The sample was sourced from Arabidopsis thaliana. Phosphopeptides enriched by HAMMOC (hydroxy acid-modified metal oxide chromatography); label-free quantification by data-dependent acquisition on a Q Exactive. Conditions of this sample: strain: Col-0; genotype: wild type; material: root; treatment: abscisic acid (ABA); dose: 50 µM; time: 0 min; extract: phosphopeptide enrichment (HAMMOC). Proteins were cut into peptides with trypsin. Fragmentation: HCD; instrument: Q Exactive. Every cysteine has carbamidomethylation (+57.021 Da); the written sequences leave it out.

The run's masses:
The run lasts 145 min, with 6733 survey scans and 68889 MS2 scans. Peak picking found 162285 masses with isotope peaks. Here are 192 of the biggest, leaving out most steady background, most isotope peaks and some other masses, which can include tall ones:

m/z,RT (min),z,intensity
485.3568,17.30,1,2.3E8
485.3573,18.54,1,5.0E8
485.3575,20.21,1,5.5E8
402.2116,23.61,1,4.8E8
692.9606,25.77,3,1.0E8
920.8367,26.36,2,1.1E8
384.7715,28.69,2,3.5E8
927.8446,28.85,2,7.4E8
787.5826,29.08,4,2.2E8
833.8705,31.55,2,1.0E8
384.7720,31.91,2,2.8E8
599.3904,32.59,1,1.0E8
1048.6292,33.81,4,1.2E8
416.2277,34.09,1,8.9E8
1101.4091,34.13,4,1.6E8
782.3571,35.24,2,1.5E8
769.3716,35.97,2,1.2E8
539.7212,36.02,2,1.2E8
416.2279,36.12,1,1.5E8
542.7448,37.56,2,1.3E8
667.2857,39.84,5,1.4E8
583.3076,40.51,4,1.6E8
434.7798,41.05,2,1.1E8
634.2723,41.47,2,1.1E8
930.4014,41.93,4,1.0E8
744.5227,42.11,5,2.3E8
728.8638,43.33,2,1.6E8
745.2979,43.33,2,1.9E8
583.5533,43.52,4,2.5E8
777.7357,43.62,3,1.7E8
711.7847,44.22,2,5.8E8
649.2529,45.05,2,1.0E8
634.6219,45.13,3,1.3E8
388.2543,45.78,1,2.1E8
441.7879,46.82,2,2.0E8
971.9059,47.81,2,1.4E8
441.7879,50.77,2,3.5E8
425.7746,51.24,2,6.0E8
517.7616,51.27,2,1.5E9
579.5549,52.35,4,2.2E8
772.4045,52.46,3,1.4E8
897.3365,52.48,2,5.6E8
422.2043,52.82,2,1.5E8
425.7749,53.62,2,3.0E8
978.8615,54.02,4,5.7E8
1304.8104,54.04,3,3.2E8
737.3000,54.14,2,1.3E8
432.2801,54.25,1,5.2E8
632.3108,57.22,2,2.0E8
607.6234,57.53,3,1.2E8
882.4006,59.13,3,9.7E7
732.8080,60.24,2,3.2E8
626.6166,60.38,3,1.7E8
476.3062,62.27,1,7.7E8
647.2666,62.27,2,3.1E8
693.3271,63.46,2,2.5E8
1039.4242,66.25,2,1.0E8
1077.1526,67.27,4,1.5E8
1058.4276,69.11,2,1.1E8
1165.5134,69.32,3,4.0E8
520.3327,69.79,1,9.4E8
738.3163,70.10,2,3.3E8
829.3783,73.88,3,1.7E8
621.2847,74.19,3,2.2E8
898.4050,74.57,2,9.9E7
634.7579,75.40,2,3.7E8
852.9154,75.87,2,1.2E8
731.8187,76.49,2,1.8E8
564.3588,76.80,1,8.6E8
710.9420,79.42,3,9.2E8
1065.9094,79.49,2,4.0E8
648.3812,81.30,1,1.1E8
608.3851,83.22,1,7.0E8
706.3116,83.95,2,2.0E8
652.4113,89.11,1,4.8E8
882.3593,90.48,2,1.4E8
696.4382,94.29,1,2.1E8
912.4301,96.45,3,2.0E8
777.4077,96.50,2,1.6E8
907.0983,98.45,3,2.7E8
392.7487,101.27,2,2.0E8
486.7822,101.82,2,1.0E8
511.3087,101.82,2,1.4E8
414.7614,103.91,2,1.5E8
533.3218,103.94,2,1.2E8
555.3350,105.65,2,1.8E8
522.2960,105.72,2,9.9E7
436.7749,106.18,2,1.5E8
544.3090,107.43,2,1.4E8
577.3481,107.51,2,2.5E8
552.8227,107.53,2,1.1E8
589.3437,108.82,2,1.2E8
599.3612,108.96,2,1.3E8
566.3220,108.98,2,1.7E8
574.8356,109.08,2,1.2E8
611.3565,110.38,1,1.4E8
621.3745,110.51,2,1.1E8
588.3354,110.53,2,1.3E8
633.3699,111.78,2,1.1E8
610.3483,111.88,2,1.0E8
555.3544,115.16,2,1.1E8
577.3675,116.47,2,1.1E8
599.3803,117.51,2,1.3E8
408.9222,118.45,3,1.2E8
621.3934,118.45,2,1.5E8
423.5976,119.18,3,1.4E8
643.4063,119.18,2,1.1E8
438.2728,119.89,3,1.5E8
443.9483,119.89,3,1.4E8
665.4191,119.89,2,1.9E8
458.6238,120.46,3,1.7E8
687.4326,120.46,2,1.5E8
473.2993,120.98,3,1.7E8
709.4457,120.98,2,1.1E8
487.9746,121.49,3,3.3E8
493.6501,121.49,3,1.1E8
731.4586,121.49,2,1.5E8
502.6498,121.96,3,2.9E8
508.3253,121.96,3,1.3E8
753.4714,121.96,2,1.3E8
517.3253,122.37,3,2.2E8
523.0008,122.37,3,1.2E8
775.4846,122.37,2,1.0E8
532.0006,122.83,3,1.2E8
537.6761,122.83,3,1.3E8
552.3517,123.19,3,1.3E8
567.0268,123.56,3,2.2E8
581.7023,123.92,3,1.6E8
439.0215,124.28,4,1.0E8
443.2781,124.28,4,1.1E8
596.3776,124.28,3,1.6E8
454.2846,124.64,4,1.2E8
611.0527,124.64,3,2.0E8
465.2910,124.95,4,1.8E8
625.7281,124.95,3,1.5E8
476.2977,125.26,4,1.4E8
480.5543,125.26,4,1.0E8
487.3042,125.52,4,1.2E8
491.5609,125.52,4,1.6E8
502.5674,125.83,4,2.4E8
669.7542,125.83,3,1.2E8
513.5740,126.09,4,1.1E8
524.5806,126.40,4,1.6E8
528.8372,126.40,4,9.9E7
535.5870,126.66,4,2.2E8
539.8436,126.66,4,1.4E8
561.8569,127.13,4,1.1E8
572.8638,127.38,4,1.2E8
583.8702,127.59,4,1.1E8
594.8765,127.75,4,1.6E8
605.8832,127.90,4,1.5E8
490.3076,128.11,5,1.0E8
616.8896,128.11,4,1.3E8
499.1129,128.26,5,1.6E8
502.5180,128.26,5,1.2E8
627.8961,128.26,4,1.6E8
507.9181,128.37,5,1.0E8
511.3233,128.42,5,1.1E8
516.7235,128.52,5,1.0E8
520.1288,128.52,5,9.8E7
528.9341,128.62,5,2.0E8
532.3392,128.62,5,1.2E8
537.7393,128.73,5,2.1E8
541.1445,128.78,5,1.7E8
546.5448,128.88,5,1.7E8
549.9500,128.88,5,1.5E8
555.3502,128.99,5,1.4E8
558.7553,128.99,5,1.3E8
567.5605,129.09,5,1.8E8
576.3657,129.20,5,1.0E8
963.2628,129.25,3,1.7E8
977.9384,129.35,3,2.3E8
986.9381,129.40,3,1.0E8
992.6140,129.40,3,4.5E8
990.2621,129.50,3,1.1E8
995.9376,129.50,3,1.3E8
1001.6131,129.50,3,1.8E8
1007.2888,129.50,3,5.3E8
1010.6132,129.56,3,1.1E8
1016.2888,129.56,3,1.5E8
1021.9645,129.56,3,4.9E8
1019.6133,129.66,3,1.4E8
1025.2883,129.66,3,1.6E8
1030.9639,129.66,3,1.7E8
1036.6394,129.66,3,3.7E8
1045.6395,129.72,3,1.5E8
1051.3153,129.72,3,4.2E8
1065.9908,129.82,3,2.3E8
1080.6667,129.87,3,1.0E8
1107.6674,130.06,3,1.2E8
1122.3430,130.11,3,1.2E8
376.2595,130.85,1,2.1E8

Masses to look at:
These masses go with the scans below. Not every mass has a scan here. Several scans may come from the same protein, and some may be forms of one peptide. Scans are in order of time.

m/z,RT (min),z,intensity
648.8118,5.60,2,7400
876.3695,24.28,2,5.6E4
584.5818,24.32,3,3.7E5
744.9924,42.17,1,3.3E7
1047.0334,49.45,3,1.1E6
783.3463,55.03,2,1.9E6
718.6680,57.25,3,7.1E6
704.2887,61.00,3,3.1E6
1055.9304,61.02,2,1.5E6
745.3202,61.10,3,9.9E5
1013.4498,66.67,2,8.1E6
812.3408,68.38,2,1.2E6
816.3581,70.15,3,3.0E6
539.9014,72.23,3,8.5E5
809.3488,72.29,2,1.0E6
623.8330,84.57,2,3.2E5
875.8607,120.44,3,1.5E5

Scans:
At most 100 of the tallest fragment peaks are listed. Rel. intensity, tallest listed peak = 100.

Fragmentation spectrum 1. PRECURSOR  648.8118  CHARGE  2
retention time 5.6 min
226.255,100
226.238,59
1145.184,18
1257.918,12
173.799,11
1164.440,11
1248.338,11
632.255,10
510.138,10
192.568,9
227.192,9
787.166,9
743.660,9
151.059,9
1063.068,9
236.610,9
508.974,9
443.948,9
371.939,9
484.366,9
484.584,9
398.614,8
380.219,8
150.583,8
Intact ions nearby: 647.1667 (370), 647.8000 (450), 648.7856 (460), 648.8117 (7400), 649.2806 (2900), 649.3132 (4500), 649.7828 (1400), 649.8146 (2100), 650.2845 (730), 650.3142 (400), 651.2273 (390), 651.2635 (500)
Explained peaks: none made
Leading candidate: no confident match

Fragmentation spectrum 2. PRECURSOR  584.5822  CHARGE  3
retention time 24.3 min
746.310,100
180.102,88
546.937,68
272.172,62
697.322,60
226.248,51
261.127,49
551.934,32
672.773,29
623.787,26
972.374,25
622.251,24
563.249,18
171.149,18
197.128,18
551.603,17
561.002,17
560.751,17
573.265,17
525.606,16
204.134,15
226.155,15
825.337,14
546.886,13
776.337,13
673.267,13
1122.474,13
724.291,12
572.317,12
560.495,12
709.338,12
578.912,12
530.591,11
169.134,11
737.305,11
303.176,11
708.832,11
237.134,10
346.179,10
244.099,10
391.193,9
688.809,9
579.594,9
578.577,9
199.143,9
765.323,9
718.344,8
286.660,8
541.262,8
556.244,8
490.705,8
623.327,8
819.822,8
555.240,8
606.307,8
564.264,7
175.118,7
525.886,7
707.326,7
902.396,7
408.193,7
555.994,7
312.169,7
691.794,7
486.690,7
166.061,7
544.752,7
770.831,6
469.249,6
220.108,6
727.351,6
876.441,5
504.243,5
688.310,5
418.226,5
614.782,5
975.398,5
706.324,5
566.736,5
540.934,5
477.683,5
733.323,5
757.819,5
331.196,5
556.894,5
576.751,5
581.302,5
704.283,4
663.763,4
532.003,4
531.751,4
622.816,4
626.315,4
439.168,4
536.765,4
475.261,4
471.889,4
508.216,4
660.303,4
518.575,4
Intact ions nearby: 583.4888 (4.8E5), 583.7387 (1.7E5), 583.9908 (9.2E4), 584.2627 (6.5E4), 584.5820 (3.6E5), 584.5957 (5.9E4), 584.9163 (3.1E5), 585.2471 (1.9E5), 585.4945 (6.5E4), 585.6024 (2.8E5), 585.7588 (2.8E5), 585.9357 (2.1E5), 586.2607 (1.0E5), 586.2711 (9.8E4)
Explained peaks: 746.310 [y13++] | 272.172 [y2] | 697.322 [y13-H3PO4++] | 261.127 [b2] | 672.773 [y12++] | 623.787 [y12-H3PO4++] | 622.251 [y11++] | 563.249 [parent-CH4SO+++] | 197.128 [b2-CH4SO] | 573.265 [y11-H3PO4++] | 546.886 [y14+++] | 578.912 [parent-NH3+++] | 737.305 [y13-H2O++] | 578.577 [parent-H2O+++] | 819.822 [y14++] | 606.307 [y5-H3PO4] | 175.118 [y1] | 408.193 [b3] | 691.794 [b13-H3PO4++] | 544.752 [y10-H3PO4++] | 770.831 [y14-H3PO4++] | 469.249 [y4-H3PO4] | 704.283 [y5] | 663.763 [y12-H2O++] | 439.168 [y3] | 508.216 [y8++]
Leading candidate: LM(ox)FTGGNSSHHQS(ph)PR
Probability: 99%
From: VQ motif-containing protein 33 (VQ33, Q9FHZ3)

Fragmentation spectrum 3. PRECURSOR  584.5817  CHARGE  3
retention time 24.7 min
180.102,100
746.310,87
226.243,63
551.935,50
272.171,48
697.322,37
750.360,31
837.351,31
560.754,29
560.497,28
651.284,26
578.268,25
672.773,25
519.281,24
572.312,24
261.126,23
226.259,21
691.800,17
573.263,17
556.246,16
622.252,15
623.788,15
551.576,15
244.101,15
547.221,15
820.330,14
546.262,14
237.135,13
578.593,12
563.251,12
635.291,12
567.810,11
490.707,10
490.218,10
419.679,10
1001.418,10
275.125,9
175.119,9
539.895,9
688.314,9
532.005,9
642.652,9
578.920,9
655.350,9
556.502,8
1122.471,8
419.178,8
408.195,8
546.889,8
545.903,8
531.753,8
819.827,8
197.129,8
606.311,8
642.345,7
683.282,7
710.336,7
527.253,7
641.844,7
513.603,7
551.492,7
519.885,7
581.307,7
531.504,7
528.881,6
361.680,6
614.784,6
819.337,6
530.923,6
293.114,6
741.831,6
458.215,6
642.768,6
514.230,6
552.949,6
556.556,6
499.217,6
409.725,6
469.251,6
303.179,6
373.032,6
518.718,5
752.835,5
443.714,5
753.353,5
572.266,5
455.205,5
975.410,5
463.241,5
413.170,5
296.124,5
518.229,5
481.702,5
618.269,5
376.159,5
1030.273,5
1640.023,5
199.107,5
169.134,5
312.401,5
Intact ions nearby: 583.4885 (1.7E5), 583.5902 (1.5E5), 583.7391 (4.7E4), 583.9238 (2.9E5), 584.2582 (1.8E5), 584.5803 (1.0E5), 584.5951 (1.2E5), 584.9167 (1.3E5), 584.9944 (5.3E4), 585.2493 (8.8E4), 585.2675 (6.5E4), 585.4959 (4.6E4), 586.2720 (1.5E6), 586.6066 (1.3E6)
Same precursor as scan 2 and at about the same time. Recurring here: that scan's b3, y1, y2, y11++, y12++, y13++, y14++ and y14+++.
Explained peaks: 746.310 [y13++] | 272.171 [y2] | 697.322 [y13-H3PO4++] | 672.773 [y12++] | 261.126 [b2] | 691.800 [b13-H3PO4++] | 573.263 [y11-H3PO4++] | 622.252 [y11++] | 623.788 [y12-H3PO4++] | 547.221 [y14+++ iso1] | 820.330 [y14++ iso1] | 563.251 [parent-CH4SO+++] | 490.218 [internal-SHHQ] | 175.119 [y1] | 408.195 [b3] | 546.889 [y14+++] | 819.827 [y14++] | 197.129 [b2-CH4SO] | 606.311 [y5-H3PO4] | 469.251 [y4-H3PO4]
Leading candidate: LM(ox)FTGGNSSHHQS(ph)PR
Probability: 98%
From: VQ motif-containing protein 33 (VQ33, Q9FHZ3)

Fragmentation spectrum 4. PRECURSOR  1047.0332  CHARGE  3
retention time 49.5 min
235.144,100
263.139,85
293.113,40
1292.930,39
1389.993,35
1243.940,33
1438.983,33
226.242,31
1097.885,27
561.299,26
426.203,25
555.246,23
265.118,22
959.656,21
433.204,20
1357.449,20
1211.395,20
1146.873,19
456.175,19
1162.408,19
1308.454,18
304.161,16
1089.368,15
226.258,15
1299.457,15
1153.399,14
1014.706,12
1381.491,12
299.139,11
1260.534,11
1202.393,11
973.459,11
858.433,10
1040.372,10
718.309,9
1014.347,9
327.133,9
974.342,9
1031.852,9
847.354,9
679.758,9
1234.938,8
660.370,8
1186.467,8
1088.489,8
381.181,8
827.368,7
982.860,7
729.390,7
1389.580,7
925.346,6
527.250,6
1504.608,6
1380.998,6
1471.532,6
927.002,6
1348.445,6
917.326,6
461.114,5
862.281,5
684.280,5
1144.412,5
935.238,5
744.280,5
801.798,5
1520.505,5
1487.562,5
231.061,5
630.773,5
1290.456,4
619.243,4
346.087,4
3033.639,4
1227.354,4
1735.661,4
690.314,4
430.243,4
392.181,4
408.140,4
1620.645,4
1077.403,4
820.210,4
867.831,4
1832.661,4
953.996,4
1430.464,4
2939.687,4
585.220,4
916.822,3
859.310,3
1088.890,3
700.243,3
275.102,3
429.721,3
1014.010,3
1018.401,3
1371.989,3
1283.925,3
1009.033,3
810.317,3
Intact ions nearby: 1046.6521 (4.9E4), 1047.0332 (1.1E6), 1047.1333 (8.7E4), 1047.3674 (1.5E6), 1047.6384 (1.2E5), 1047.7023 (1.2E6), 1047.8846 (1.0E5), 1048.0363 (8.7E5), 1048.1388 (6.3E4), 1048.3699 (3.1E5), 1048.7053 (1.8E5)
Explained peaks: 235.144 [a2] | 263.139 [b2] | 293.113 [internal-YE] | 1292.930 [y21++] | 1389.993 [y23-H3PO4++] | 1243.940 [y21-H3PO4++] | 1438.983 [y23++] | 1097.885 [y19-H3PO4++] | 561.299 [y4] | 426.203 [b3] | 555.246 [b4] | 265.118 [internal-YE-CO] | 959.656 [y23+++] | 433.204 [y3] | 1357.449 [y22++] | 1211.395 [y20++] | 1146.873 [y19++] | 456.175 [internal-YYE] | 1162.408 [y20-H3PO4++] | 1308.454 [y22-H3PO4++] | 304.161 [y2] | 1089.368 [y18++] | 299.139 [internal-YY-CO] | 1260.534 [y11-H3PO4] | 1202.393 [y20-H2O++] | 973.459 [y8-H3PO4] | 858.433 [y7-H3PO4] | 1040.372 [y18-H3PO4++] | 718.309 [b5] | 1014.347 [y24+++ iso1] | 327.133 [internal-YY] | 974.342 [y16++] | 1031.852 [y17++] | 847.354 [b6] | 679.758 [y11++] | 660.370 [y5] | 1186.467 [y9] | 1088.489 [y9-H3PO4] | 827.368 [y6] | 982.860 [y17-H3PO4++] | 729.390 [y6-H3PO4] | 1389.580 [y12-H3PO4] | 925.346 [y16-H3PO4++] | 527.250 [a4] | 1504.608 [y13-H3PO4] | 1471.532 [y24-H3PO4++] | 1348.445 [y22-H2O++] | 917.326 [y15++ iso1] | 461.114 [internal-DDDD] | 744.280 [y12++] | 801.798 [y13++] | 1520.505 [y24++] | 1487.562 [y12] | 231.061 [internal-DD] | 630.773 [y11-H3PO4++] | 619.243 [internal-YYEY] | 346.087 [internal-DDD] | 690.314 [a5] | 408.140 [internal-YED] | 1077.403 [b8] | 867.831 [y15-H3PO4++] | 1430.464 [y23-NH3++] | 585.220 [y9-NH3++] | 916.822 [y15++] | 859.310 [y14++] | 275.102 [internal-YE-H2O] | 429.721 [y7-H3PO4++] | 1014.010 [y24+++] | 1283.925 [y21-H2O++] | 810.317 [y14-H3PO4++]
Leading candidate: VYYEYEDDDDDDDEGDDDES(ph)VKEER
Probability: 99%
From: Uncharacterized protein At3g28850 (At3g28850, Q9LH89)

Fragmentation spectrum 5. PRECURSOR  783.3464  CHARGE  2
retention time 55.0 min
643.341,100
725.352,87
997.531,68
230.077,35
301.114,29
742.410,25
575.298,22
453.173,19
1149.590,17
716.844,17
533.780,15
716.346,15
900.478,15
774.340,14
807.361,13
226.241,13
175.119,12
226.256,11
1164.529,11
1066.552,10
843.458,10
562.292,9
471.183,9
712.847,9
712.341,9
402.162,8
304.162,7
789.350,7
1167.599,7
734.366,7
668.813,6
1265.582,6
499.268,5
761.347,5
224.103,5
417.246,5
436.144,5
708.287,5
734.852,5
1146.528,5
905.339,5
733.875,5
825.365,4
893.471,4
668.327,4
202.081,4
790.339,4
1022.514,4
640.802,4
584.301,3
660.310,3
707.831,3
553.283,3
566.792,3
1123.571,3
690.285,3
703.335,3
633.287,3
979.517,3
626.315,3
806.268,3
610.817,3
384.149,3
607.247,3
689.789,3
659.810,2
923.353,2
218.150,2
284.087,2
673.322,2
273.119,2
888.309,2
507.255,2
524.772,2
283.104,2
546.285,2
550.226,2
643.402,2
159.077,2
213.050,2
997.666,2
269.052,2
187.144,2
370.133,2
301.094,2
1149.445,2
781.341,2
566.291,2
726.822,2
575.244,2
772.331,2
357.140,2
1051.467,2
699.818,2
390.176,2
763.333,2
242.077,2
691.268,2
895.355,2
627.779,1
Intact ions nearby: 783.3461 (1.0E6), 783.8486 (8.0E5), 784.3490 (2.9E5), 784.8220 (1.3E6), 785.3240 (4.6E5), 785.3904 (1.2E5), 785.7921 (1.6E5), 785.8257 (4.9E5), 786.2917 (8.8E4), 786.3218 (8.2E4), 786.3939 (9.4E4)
Explained peaks: 643.341 [y5] | 997.531 [y9] | 230.077 [b2] | 301.114 [b3] | 742.410 [y6] | 533.780 [y10-H3PO4++] | 900.478 [y8] | 774.340 [parent-H2O++] | 175.119 [y1] | 1164.529 [y10] | 1066.552 [y10-H3PO4] | 843.458 [y7] | 471.183 [b5-H3PO4] | 402.162 [b4] | 304.162 [y2] | 1167.599 [y11-H3PO4] | 668.813 [y12++] | 1265.582 [y11] | 499.268 [y9++] | 417.246 [y3] | 1146.528 [y10-H2O] | 905.339 [b9-H2O] | 202.081 [a2] | 584.301 [y11-H3PO4++] | 660.310 [y12-H2O++ iso1] | 633.287 [y11++] | 979.517 [y9-H2O] | 626.315 [y5-NH3] | 806.268 [b8-H2O] | 384.149 [b4-H2O] | 659.810 [y12-H2O++] | 923.353 [b9] | 284.087 [b3-NH3] | 273.119 [a3] | 283.104 [b3-H2O] | 546.285 [y4] | 159.077 [internal-GT] | 213.050 [b2-NH3] | 269.052 [internal-TS(ph)] | 1149.445 [b11] | 1051.467 [b11-H3PO4] | 895.355 [a9]
Leading candidate: NDATS(ph)PGTVPEIER
Probability: 99%
From: Sister chromatid cohesion 1 protein 3 (SYN3, Q9FQ19)

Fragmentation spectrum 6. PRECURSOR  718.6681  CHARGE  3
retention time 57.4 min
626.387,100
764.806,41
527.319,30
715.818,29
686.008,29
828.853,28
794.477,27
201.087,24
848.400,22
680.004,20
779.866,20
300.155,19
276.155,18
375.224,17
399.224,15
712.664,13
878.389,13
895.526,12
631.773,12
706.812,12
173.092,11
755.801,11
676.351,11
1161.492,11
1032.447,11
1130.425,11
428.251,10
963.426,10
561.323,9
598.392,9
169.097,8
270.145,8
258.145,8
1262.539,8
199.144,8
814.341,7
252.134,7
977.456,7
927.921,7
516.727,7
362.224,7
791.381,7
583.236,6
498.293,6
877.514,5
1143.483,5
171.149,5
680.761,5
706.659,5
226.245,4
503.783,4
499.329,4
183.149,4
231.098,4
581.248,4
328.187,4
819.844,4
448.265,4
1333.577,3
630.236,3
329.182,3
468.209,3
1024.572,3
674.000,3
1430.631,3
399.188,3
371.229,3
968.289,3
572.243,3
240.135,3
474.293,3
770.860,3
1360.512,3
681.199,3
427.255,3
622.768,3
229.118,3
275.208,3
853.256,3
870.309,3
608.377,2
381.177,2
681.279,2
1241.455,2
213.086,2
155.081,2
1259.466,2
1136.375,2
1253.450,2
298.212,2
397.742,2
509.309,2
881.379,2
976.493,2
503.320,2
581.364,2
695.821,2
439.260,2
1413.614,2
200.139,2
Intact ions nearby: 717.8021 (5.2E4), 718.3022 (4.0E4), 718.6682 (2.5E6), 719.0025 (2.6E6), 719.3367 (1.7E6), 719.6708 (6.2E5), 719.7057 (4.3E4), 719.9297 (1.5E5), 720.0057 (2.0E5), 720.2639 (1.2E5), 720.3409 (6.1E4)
Explained peaks: 626.387 [b6] | 764.806 [y14++] | 527.319 [b5] | 715.818 [y14-H3PO4++] | 686.008 [parent-H3PO4+++] | 794.477 [b8] | 201.087 [internal-AE] | 848.400 [y8] | 300.155 [internal-AEV] | 276.155 [y2] | 375.224 [y3] | 399.224 [internal-AEVV] | 712.664 [parent-H2O+++] | 895.526 [b9] | 631.773 [y12-H3PO4++] | 173.092 [internal-AT] | 755.801 [y14-H2O++] | 676.351 [y6] | 1161.492 [y11-H3PO4] | 1032.447 [y10-H3PO4] | 1130.425 [y10] | 428.251 [b4] | 963.426 [y9] | 561.323 [y5] | 598.392 [a6] | 169.097 [internal-PA] | 270.145 [internal-PAT] | 258.145 [y2-H2O] | 1262.539 [y12-H3PO4] | 199.144 [internal-VV] | 814.341 [y15++] | 252.134 [internal-PAT-H2O] | 516.727 [y10-H3PO4++] | 362.224 [b7++] | 791.381 [y7] | 877.514 [b9-H2O] | 171.149 [internal-VV-CO] | 680.761 [y12++] | 503.783 [b10-H2O++] | 231.098 [internal-TE] | 581.248 [y11-H3PO4++] | 328.187 [internal-EVV] | 448.265 [b9++] | 1333.577 [y13-H3PO4] | 630.236 [y11++] | 329.182 [b3] | 1024.572 [b10] | 1430.631 [y14-H3PO4] | 399.188 [internal-PATE] | 474.293 [y4] | 1360.512 [y12] | 427.255 [internal-EVVV] | 229.118 [internal-EV] | 608.377 [b6-H2O] | 1241.455 [y11-H2O] | 213.086 [internal-TE-H2O] | 155.081 [internal-AT-H2O] | 1259.466 [y11] | 298.212 [internal-VVV] | 397.742 [b8++] | 509.309 [b5-H2O] | 881.379 [b17-H2O++] | 439.260 [b9-H2O++] | 200.139 [b2]
Leading candidate: KAEVVVPATES(ph)DGDDSVVEK
Probability: 99%
From: Coiled-coil protein (C24_LOCUS10909, A0A5S9X7I1)

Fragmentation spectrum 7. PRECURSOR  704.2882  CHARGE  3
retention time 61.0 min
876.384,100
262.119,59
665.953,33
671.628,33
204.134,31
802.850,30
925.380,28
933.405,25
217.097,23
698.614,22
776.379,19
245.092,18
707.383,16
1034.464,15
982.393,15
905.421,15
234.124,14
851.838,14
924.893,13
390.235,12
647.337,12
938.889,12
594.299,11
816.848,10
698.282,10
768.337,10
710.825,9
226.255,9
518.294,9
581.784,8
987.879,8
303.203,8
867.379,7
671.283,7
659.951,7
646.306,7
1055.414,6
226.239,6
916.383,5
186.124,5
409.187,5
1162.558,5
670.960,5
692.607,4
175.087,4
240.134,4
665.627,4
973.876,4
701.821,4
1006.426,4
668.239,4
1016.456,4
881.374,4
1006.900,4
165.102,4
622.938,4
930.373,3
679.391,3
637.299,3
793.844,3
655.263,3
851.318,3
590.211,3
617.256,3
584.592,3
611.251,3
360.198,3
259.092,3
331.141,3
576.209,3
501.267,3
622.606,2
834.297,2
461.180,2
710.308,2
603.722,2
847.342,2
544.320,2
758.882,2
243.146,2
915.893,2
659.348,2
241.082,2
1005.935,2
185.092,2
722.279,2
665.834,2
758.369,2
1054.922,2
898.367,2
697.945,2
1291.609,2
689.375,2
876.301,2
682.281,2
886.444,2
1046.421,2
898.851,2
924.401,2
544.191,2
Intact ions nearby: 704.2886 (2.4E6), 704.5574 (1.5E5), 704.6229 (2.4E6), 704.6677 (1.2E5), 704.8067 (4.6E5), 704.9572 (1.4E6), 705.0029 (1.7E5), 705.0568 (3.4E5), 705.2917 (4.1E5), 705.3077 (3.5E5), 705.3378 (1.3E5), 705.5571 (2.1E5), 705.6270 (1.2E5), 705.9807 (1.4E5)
Explained peaks: 876.384 [y15-H3PO4++] | 262.119 [b2] | 671.628 [parent-H3PO4+++] | 204.134 [y2] | 802.850 [y14-H3PO4++] | 925.380 [y15++] | 933.405 [y16-H3PO4++] | 698.614 [parent-NH3+++] | 776.379 [y7] | 245.092 [b2-NH3] | 1034.464 [y9] | 982.393 [y16++] | 905.421 [y8] | 234.124 [a2] | 851.838 [y14++] | 390.235 [y4] | 647.337 [y6] | 698.282 [parent-H2O+++] | 768.337 [y13++] | 710.825 [y12++] | 518.294 [y5] | 581.784 [y10++] | 303.203 [y3] | 646.306 [y11++] | 186.124 [y2-H2O] | 409.187 [b3] | 1162.558 [y10] | 973.876 [b16-H2O++] | 701.821 [y12-H2O++] | 668.239 [b10++] | 1016.456 [y9-H2O] | 637.299 [y11-H2O++] | 655.263 [y16+++] | 851.318 [b7-H3PO4] | 259.092 [internal-EE] | 501.267 [y5-NH3] | 603.722 [b9++] | 241.082 [internal-EE-H2O] | 722.279 [b6-H3PO4] | 758.369 [y7-H2O] | 1291.609 [y11]
Leading candidate: FNFS(ph)DEEKEEEEQSVGK
Probability: 99%
From: Uncharacterized protein At3g28850 (At3g28850, Q9LH89)

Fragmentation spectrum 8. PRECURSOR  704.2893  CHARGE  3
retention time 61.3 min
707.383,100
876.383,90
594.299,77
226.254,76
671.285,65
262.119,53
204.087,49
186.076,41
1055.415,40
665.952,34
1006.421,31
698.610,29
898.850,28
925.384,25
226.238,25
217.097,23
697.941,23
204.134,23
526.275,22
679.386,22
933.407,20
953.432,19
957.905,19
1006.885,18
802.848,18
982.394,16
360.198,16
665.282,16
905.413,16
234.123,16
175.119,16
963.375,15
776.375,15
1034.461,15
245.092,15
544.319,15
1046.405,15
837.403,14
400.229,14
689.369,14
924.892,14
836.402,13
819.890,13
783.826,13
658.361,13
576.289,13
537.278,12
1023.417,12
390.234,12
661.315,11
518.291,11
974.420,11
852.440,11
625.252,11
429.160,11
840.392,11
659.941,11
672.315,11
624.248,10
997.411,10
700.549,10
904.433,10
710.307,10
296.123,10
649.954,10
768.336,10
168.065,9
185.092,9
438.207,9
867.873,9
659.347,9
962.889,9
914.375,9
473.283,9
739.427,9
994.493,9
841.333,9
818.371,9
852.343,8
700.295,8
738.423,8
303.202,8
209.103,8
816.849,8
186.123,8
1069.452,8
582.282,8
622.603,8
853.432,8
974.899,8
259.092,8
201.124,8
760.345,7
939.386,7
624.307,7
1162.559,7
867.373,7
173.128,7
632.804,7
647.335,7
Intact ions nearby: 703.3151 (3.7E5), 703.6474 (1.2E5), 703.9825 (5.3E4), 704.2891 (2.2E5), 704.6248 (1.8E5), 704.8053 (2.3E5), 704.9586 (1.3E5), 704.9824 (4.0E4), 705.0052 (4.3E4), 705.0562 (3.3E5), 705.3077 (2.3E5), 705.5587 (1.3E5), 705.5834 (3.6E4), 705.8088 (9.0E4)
The same precursor as scan 7 and at about the same time. Recurring here: that scan's y5, y6, y7, y8, y9, y10, y13++ and y16++.
Explained peaks: 876.383 [y15-H3PO4++] | 262.119 [b2] | 698.610 [parent-NH3+++] | 204.134 [y2] | 933.407 [y16-H3PO4++] | 802.848 [y14-H3PO4++] | 982.394 [y16++] | 905.413 [y8] | 234.123 [a2] | 776.375 [y7] | 1034.461 [y9] | 245.092 [b2-NH3] | 390.234 [y4] | 518.291 [y5] | 768.336 [y13++] | 303.202 [y3] | 186.123 [y2-H2O] | 1162.559 [y10] | 647.335 [y6]
Leading candidate: FNFS(ph)DEEKEEEEQSVGK
Probability: 99%
From: Uncharacterized protein At3g28850 (At3g28850, Q9LH89)

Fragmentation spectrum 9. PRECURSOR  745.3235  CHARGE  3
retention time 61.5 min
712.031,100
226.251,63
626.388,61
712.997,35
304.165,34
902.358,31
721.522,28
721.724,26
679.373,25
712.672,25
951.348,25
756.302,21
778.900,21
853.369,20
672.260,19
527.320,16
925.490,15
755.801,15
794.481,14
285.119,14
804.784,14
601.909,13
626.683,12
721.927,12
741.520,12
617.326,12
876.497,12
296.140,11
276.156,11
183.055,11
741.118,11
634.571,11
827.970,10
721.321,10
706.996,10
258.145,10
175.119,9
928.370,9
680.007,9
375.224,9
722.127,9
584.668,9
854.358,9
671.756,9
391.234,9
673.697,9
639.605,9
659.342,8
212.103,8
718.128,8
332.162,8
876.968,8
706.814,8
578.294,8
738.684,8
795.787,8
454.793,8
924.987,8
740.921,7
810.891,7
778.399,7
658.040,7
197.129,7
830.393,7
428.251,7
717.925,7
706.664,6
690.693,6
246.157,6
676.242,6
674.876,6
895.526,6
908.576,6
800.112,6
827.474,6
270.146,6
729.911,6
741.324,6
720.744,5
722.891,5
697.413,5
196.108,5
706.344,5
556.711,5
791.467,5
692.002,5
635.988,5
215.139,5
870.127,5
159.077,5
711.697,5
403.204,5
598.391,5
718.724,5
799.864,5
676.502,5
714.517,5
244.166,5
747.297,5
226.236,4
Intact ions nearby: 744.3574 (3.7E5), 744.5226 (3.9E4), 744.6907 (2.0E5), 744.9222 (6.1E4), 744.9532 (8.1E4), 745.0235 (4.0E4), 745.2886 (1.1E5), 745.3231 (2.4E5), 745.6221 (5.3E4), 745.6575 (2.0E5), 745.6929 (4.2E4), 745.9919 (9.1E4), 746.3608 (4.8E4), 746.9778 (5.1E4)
Relative to scan 6, this peptide measures about 79.97 Da heavier. Shared peaks include that scan's b4, b5, b6, b8, b9, y2 and y3. Shifted by that mass, divided by the ion's charge: scan 6's y8 to 928.370, y12++ to 720.744, y14++ to 804.784.
Explained peaks: 626.388 [b6] | 756.302 [y14-H3PO4++ iso1] | 527.320 [b5] | 755.801 [y14-H3PO4++] | 794.481 [b8] | 804.784 [y14++] | 276.156 [y2] | 258.145 [y2-H2O] | 928.370 [y8] | 375.224 [y3] | 671.756 [y12-H3PO4++] | 795.787 [y14-H2O++] | 830.393 [y8-H3PO4] | 428.251 [b4] | 895.526 [b9] | 720.744 [y12++] | 556.711 [y10-H3PO4++] | 598.391 [a6]
Leading candidate: KAEVVVPATES(ph)DGDDS(ph)VVEK
Probability: 90%
From: Coiled-coil protein (C24_LOCUS10909, A0A5S9X7I1)

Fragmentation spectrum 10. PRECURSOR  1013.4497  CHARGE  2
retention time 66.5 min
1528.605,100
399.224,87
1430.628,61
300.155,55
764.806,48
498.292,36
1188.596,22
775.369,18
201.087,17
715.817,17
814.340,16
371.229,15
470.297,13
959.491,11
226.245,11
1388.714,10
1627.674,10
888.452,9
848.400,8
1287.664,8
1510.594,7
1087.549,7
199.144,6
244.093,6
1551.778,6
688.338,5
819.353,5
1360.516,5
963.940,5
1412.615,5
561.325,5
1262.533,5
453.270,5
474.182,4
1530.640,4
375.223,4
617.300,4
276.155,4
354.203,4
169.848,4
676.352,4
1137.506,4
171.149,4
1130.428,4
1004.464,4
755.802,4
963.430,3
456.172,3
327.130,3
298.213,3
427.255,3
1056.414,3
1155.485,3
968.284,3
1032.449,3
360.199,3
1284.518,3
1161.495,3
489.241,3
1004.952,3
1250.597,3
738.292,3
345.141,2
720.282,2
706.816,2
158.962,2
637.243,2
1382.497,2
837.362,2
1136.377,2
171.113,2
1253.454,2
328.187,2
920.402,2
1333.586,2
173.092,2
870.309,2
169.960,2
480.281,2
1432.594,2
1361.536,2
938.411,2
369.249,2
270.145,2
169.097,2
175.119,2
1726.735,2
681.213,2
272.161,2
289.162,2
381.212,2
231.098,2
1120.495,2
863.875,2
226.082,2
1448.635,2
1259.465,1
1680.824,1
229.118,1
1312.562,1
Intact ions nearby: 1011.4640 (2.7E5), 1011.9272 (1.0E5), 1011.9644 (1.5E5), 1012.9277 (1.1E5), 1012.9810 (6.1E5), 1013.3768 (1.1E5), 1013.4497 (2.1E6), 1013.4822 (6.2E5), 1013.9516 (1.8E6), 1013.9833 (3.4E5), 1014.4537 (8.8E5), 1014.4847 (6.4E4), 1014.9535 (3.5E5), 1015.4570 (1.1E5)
Relative to scan 6, this peptide measures about 128.10 Da lighter. The peaks in common include scan 6's y6, y8, y9, y10, y11, y12, y14++ and y15++. Shifted by that mass: that scan's b3 to 201.087 (b2 here), b4 to 300.155 (b3 here), b5 to 399.224 (b4 here), b6 to 498.292 (b5 here).
Explained peaks: 1528.605 [y14] | 399.224 [b4] | 1430.628 [y14-H3PO4] | 300.155 [b3] | 764.806 [y14++] | 498.292 [b5] | 201.087 [b2] | 715.817 [y14-H3PO4++] | 814.340 [y15++] | 371.229 [a4] | 470.297 [a5] | 1627.674 [y15] | 848.400 [y8] | 1510.594 [y14-H2O] | 199.144 [internal-VV] | 1360.516 [y12] | 561.325 [y5] | 1262.533 [y12-H3PO4] | 375.223 [y3] | 276.155 [y2] | 676.352 [y6] | 171.149 [internal-VV-CO] | 1130.428 [y10] | 755.802 [y14-H2O++] | 963.430 [y9] | 298.213 [internal-VVV] | 427.255 [internal-EVVV] | 1032.449 [y10-H3PO4] | 1161.495 [y11-H3PO4] | 328.187 [internal-EVV] | 1333.586 [y13-H3PO4] | 173.092 [a2] | 480.281 [b5-H2O] | 270.145 [internal-PAT] | 169.097 [internal-PA] | 1726.735 [y16] | 681.213 [internal-PATES(ph)D] | 272.161 [a3] | 381.212 [b4-H2O] | 231.098 [internal-TE] | 863.875 [y16++] | 1259.465 [y11] | 229.118 [internal-EV]
Leading candidate: AEVVVPATES(ph)DGDDSVVEK
Probability: 99%
From: Coiled-coil protein (C24_LOCUS10909, A0A5S9X7I1)
Likely also present: NETEYTVTQAISAQEANR, charge 2, m/z 1012.98; its peaks: 175.119 [y1] | 244.093 [b2] | 289.162 [y2] | 345.141 [b3] | 360.199 [y3] | 474.182 [b4] | 489.241 [y4] | 617.300 [y5] | 637.243 [b5] | 688.338 [y6] | 738.292 [b6] | 775.369 [y7] | 837.362 [b7] | 888.452 [y8] | 938.411 [b8] | 959.491 [y9] | 1087.549 [y10] | 1137.506 [b10] | 1188.596 [y11] | 1250.597 [b11] | 1287.664 [y12] | 1388.714 [y13] | 1551.778 [y14] | 1680.824 [y15]

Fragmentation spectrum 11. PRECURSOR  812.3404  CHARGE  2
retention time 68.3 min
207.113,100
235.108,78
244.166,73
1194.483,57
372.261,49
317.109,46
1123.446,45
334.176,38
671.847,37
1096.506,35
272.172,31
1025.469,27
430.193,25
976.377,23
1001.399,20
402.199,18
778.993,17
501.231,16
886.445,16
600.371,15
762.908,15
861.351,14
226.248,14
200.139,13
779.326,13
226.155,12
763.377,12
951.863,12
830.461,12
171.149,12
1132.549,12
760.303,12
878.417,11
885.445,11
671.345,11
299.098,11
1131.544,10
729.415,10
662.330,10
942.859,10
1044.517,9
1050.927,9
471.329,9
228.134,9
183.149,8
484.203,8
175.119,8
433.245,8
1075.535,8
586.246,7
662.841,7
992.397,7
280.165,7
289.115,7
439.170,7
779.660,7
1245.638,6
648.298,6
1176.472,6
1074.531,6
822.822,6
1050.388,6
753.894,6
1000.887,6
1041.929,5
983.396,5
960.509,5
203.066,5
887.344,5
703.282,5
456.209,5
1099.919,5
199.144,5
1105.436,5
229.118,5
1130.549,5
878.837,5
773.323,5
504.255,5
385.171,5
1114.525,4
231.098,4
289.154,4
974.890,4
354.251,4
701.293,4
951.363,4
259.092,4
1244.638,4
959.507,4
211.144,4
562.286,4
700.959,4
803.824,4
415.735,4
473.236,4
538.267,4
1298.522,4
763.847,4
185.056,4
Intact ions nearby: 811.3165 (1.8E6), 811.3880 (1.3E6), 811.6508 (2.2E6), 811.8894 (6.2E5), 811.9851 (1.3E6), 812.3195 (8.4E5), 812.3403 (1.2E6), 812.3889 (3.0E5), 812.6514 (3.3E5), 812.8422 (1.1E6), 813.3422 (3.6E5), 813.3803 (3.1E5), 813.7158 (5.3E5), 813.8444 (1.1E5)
Explained peaks: 1194.483 [y10] | 317.109 [b3] | 1123.446 [y9] | 1096.506 [y10-H3PO4] | 272.172 [y2] | 1025.469 [y9-H3PO4] | 430.193 [b4] | 976.377 [y8] | 402.199 [a4] | 501.231 [b5] | 861.351 [y7] | 763.377 [y7-H3PO4] | 760.303 [y6] | 299.098 [b3-H2O] | 662.330 [y6-H3PO4] | 484.203 [b5-NH3] | 175.119 [y1] | 289.115 [a3] | 439.170 [y3] | 648.298 [b6] | 1176.472 [y10-H2O] | 203.066 [b2] | 703.282 [y5] | 1105.436 [y9-H2O] | 504.255 [y4-H3PO4] | 803.824 [parent-NH3++] | 473.236 [a5] | 185.056 [b2-H2O]
Leading candidate: DSNIAFDTGTYS(ph)PR
Probability: 99%
From: Sister chromatid cohesion 1 protein 3 (SYN3, Q9FQ19)

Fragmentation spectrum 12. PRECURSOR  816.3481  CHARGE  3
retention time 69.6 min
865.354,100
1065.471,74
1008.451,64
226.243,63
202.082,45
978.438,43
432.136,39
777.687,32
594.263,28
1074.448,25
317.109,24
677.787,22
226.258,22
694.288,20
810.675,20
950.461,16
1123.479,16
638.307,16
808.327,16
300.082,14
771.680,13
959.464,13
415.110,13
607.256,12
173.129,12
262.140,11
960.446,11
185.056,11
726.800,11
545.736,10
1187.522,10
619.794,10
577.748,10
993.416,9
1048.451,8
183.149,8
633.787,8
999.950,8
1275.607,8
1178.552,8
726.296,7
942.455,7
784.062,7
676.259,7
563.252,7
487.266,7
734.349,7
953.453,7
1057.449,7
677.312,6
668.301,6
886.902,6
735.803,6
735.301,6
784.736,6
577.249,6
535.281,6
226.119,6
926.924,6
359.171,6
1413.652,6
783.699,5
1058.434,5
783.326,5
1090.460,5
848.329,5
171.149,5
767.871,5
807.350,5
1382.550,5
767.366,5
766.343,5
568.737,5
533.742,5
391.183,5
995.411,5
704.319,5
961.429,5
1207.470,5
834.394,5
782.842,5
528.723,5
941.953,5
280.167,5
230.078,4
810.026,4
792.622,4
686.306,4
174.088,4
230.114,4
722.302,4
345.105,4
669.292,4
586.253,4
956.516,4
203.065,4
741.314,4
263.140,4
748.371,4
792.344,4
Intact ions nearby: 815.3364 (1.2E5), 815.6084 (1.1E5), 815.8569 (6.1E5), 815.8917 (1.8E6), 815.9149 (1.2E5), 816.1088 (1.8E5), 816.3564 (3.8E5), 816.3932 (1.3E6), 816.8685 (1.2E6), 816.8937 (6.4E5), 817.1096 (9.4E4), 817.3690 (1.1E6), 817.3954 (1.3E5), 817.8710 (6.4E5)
Explained peaks: 865.354 [y8] | 1065.471 [y10] | 1008.451 [y18++] | 202.082 [b2] | 978.438 [y9] | 432.136 [b4] | 1074.448 [b10-H3PO4] | 317.109 [b3] | 694.288 [y6] | 810.675 [parent-NH3+++] | 1123.479 [y20++] | 638.307 [y12++] | 808.327 [y7] | 300.082 [b3-NH3] | 959.464 [y18-H3PO4++] | 415.110 [b4-NH3] | 607.256 [y5] | 262.140 [y2] | 185.056 [b2-NH3] | 726.800 [b13-H2O++ iso1] | 1048.451 [y10-NH3] | 1275.607 [y12] | 1178.552 [y11] | 726.296 [b13-H2O++] | 676.259 [b6] | 487.266 [internal-PFNK] | 1057.449 [y19-NH3++] | 735.803 [b13++ iso1] | 735.301 [b13++] | 359.171 [internal-PFN] | 783.326 [b14-NH3++] | 848.329 [y8-NH3] | 1382.550 [b12] | 391.183 [y3] | 782.842 [b14-H2O++] | 230.078 [internal-ND] | 686.306 [b13-H3PO4++] | 174.088 [a2] | 345.105 [internal-NDD] | 586.253 [b11-H3PO4++]
Leading candidate: SNDDPFNKSS(ph)PLSLGNSSEEDK
Probability: 70%
Lower-ranked matches: SNDDPFNKS(ph)SPLSLGNSSEEDK - 30%
These differ only in where the modification sits.
From: VQ motif-containing protein 33 (VQ33, Q9FHZ3)

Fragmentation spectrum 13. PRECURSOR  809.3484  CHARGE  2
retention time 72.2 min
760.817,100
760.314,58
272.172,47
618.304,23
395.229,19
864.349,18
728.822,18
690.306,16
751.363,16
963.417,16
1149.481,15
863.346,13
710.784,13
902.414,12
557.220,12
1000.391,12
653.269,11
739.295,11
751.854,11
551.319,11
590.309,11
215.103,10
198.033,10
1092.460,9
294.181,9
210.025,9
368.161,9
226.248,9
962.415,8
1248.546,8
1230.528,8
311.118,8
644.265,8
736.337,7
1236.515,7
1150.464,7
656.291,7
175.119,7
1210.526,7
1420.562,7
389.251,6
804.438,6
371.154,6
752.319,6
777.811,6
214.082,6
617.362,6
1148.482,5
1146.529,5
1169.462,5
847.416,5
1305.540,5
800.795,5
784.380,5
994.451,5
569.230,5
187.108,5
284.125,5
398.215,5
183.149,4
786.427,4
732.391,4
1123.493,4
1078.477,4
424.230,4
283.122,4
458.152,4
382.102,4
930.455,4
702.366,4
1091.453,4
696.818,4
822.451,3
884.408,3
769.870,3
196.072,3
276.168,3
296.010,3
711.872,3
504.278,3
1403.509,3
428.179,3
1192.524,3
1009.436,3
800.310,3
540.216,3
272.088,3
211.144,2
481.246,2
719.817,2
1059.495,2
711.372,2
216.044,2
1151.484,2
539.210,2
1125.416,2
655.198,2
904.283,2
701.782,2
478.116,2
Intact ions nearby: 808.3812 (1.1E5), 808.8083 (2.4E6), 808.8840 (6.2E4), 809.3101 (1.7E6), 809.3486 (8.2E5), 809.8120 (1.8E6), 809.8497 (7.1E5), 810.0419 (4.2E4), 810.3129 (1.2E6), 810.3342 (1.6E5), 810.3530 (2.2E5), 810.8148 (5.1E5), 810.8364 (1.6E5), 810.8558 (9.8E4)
Explained peaks: 272.172 [y2] | 618.304 [b5] | 864.349 [b7-H2O] | 902.414 [y8-H3PO4] | 1000.391 [y8] | 590.309 [a5] | 368.161 [b3] | 1248.546 [b11-H3PO4] | 736.337 [y6] | 175.119 [y1] | 784.380 [b7-H3PO4] | 569.230 [y9++] | 1078.477 [b9] | 540.216 [y4] | 481.246 [b4]
Leading candidate: GFYLHPS(ph)PVST(ph)PR
Probability: 90%
Lower-ranked matches: GFYLHPS(ph)PVS(ph)TPR - 10%
These differ only in where the modification sits.
From: VQ motif-containing protein 33 (VQ33, Q9FHZ3)

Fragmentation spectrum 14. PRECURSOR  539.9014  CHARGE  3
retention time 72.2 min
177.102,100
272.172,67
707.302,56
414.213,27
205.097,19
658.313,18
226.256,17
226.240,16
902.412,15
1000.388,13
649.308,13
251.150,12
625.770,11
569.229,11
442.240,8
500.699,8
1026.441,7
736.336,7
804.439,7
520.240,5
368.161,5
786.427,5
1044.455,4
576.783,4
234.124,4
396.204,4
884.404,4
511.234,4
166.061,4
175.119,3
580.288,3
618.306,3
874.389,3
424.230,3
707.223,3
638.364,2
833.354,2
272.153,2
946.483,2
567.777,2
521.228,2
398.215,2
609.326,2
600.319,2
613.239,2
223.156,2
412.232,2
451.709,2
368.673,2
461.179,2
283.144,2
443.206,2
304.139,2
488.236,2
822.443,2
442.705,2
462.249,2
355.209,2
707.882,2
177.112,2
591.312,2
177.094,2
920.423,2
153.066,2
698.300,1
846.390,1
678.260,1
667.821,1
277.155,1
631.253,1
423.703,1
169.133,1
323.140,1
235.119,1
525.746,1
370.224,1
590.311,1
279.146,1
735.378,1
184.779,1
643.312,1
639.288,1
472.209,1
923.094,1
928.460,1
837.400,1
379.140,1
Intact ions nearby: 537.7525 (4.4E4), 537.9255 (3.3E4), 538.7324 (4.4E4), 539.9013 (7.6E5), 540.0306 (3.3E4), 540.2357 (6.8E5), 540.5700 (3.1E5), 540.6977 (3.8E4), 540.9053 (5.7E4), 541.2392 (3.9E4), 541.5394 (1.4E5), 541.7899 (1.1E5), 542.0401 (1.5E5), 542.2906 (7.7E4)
Same neutral mass as scan 13, at another charge and at about the same time. Recurring here: that scan's b3, b5, y1, y2, y6, y8 and y9++.
Explained peaks: 177.102 [a2] | 272.172 [y2] | 707.302 [y11++] | 414.213 [internal-YLH] | 205.097 [b2] | 658.313 [y11-H3PO4++] | 902.412 [y8-H3PO4] | 1000.388 [y8] | 251.150 [internal-LH] | 625.770 [y10++] | 569.229 [y9++] | 442.240 [y4-H3PO4] | 500.699 [y8++] | 736.336 [y6] | 520.240 [y9-H3PO4++] | 368.161 [b3] | 576.783 [y10-H3PO4++] | 175.119 [y1] | 618.306 [b5] | 638.364 [y6-H3PO4] | 223.156 [internal-LH-CO] | 451.709 [y8-H3PO4++] | 368.673 [y6++] | 461.179 [internal-PS(ph)PV] | 355.209 [y3-H3PO4] | 698.300 [y11-H2O++] | 277.155 [internal-YL] | 235.119 [internal-HP] | 590.311 [a5] | 639.288 [y5]
Leading candidate: GFYLHPS(ph)PVST(ph)PR
Probability: 85%
Lower-ranked matches: GFYLHPS(ph)PVS(ph)TPR - 15%
These differ only in where the modification sits.
From: VQ motif-containing protein 33 (VQ33, Q9FHZ3)

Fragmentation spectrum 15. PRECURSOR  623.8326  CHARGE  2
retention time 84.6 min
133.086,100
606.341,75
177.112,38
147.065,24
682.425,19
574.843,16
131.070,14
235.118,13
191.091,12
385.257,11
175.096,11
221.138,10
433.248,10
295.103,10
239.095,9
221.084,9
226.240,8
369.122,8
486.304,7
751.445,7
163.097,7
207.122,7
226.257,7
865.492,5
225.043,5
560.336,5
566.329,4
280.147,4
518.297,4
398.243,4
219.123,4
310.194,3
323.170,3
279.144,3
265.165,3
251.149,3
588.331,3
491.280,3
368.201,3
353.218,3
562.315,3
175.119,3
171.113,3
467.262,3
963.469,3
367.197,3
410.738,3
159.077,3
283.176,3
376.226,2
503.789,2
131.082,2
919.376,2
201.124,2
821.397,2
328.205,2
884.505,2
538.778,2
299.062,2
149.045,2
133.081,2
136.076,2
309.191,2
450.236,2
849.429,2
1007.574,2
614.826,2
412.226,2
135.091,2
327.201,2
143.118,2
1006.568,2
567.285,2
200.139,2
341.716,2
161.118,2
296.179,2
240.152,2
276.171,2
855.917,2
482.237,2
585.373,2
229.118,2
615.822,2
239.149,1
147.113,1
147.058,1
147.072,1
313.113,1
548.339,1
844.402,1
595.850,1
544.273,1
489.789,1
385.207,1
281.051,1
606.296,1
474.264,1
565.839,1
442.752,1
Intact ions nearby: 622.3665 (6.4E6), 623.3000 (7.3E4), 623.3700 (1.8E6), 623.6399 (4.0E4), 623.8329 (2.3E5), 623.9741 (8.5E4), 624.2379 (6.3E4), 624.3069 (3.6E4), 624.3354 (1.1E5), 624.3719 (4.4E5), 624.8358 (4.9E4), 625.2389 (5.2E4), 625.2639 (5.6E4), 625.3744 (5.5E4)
Explained peaks: 682.425 [y6] | 574.843 [parent-H3PO4++] | 385.257 [y3] | 433.248 [y8-H3PO4++] | 486.304 [y4] | 751.445 [y7-H3PO4] | 865.492 [y8-H3PO4] | 518.297 [y10-H3PO4++] | 398.243 [b4] | 175.119 [y1] | 171.113 [b2] | 467.262 [b5-H3PO4] | 963.469 [y8] | 376.226 [y7-H3PO4++] | 538.778 [y9++] | 849.429 [y7] | 614.826 [parent-H2O++] | 143.118 [a2] | 567.285 [y10++] | 341.716 [y6++] | 482.237 [y8++] | 585.373 [y5] | 844.402 [b8-H2O] | 489.789 [y9-H3PO4++]
Leading candidate: LGLNS(ph)PVTPLR
Probability: 99%
From: VQ motif-containing protein 33 (VQ33, Q9FHZ3)

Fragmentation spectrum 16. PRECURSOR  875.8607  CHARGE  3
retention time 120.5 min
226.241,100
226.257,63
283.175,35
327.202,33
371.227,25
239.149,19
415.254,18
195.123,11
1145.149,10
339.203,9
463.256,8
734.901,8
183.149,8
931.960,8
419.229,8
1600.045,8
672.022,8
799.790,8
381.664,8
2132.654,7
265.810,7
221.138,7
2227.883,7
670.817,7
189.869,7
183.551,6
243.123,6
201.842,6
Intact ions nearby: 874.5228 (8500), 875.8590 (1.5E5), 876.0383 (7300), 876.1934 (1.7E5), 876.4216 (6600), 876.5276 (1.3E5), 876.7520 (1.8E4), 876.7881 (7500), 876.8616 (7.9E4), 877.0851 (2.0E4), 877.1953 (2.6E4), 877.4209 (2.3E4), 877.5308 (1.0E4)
Explained peaks: none made
Leading candidate: unknown

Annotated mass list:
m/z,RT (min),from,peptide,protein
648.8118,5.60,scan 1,unknown,-
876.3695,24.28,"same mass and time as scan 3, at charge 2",LM(ox)FTGGNSSHHQS(ph)PR,VQ33
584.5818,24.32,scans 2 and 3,LM(ox)FTGGNSSHHQS(ph)PR,VQ33
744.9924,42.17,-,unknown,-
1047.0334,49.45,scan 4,VYYEYEDDDDDDDEGDDDES(ph)VKEER,At3g28850
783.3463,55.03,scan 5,NDATS(ph)PGTVPEIER,SYN3
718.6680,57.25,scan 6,KAEVVVPATES(ph)DGDDSVVEK,Coiled-coil protein (A0A5S9X7I1)
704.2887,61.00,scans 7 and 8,FNFS(ph)DEEKEEEEQSVGK,At3g28850
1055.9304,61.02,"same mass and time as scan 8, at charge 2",FNFS(ph)DEEKEEEEQSVGK,At3g28850
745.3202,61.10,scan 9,KAEVVVPATES(ph)DGDDS(ph)VVEK,Coiled-coil protein (A0A5S9X7I1)
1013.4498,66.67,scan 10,AEVVVPATES(ph)DGDDSVVEK,Coiled-coil protein (A0A5S9X7I1)
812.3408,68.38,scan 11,DSNIAFDTGTYS(ph)PR,SYN3
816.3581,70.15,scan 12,SNDDPFNKSS(ph)PLSLGNSSEEDK (site uncertain),VQ33
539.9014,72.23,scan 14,GFYLHPS(ph)PVST(ph)PR (site uncertain),VQ33
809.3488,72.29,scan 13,GFYLHPS(ph)PVST(ph)PR (site uncertain),VQ33
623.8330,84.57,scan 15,LGLNS(ph)PVTPLR,VQ33
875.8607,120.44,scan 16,unknown,-

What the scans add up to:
- Scans 2, 3, 12, 13, 14 and 15: 4 peptides of VQ motif-containing protein 33 (VQ33, Q9FHZ3). These scans cover residues 136-150, 174-206 and 212-224 of its 243 residues.
- Scans 4, 7 and 8: 2 peptides of Uncharacterized protein At3g28850 (At3g28850, Q9LH89). These scans cover residues 234-250 and 381-405 of its 428 residues.
- Scans 5 and 11: 2 peptides of Sister chromatid cohesion 1 protein 3 (SYN3, Q9FQ19). These scans cover residues 201-214 and 242-255 of its 693 residues.
- Scans 6, 9 and 10: 2 peptides of Coiled-coil protein (C24_LOCUS10909, A0A5S9X7I1). These scans cover residues 66-85 of its 205 residues.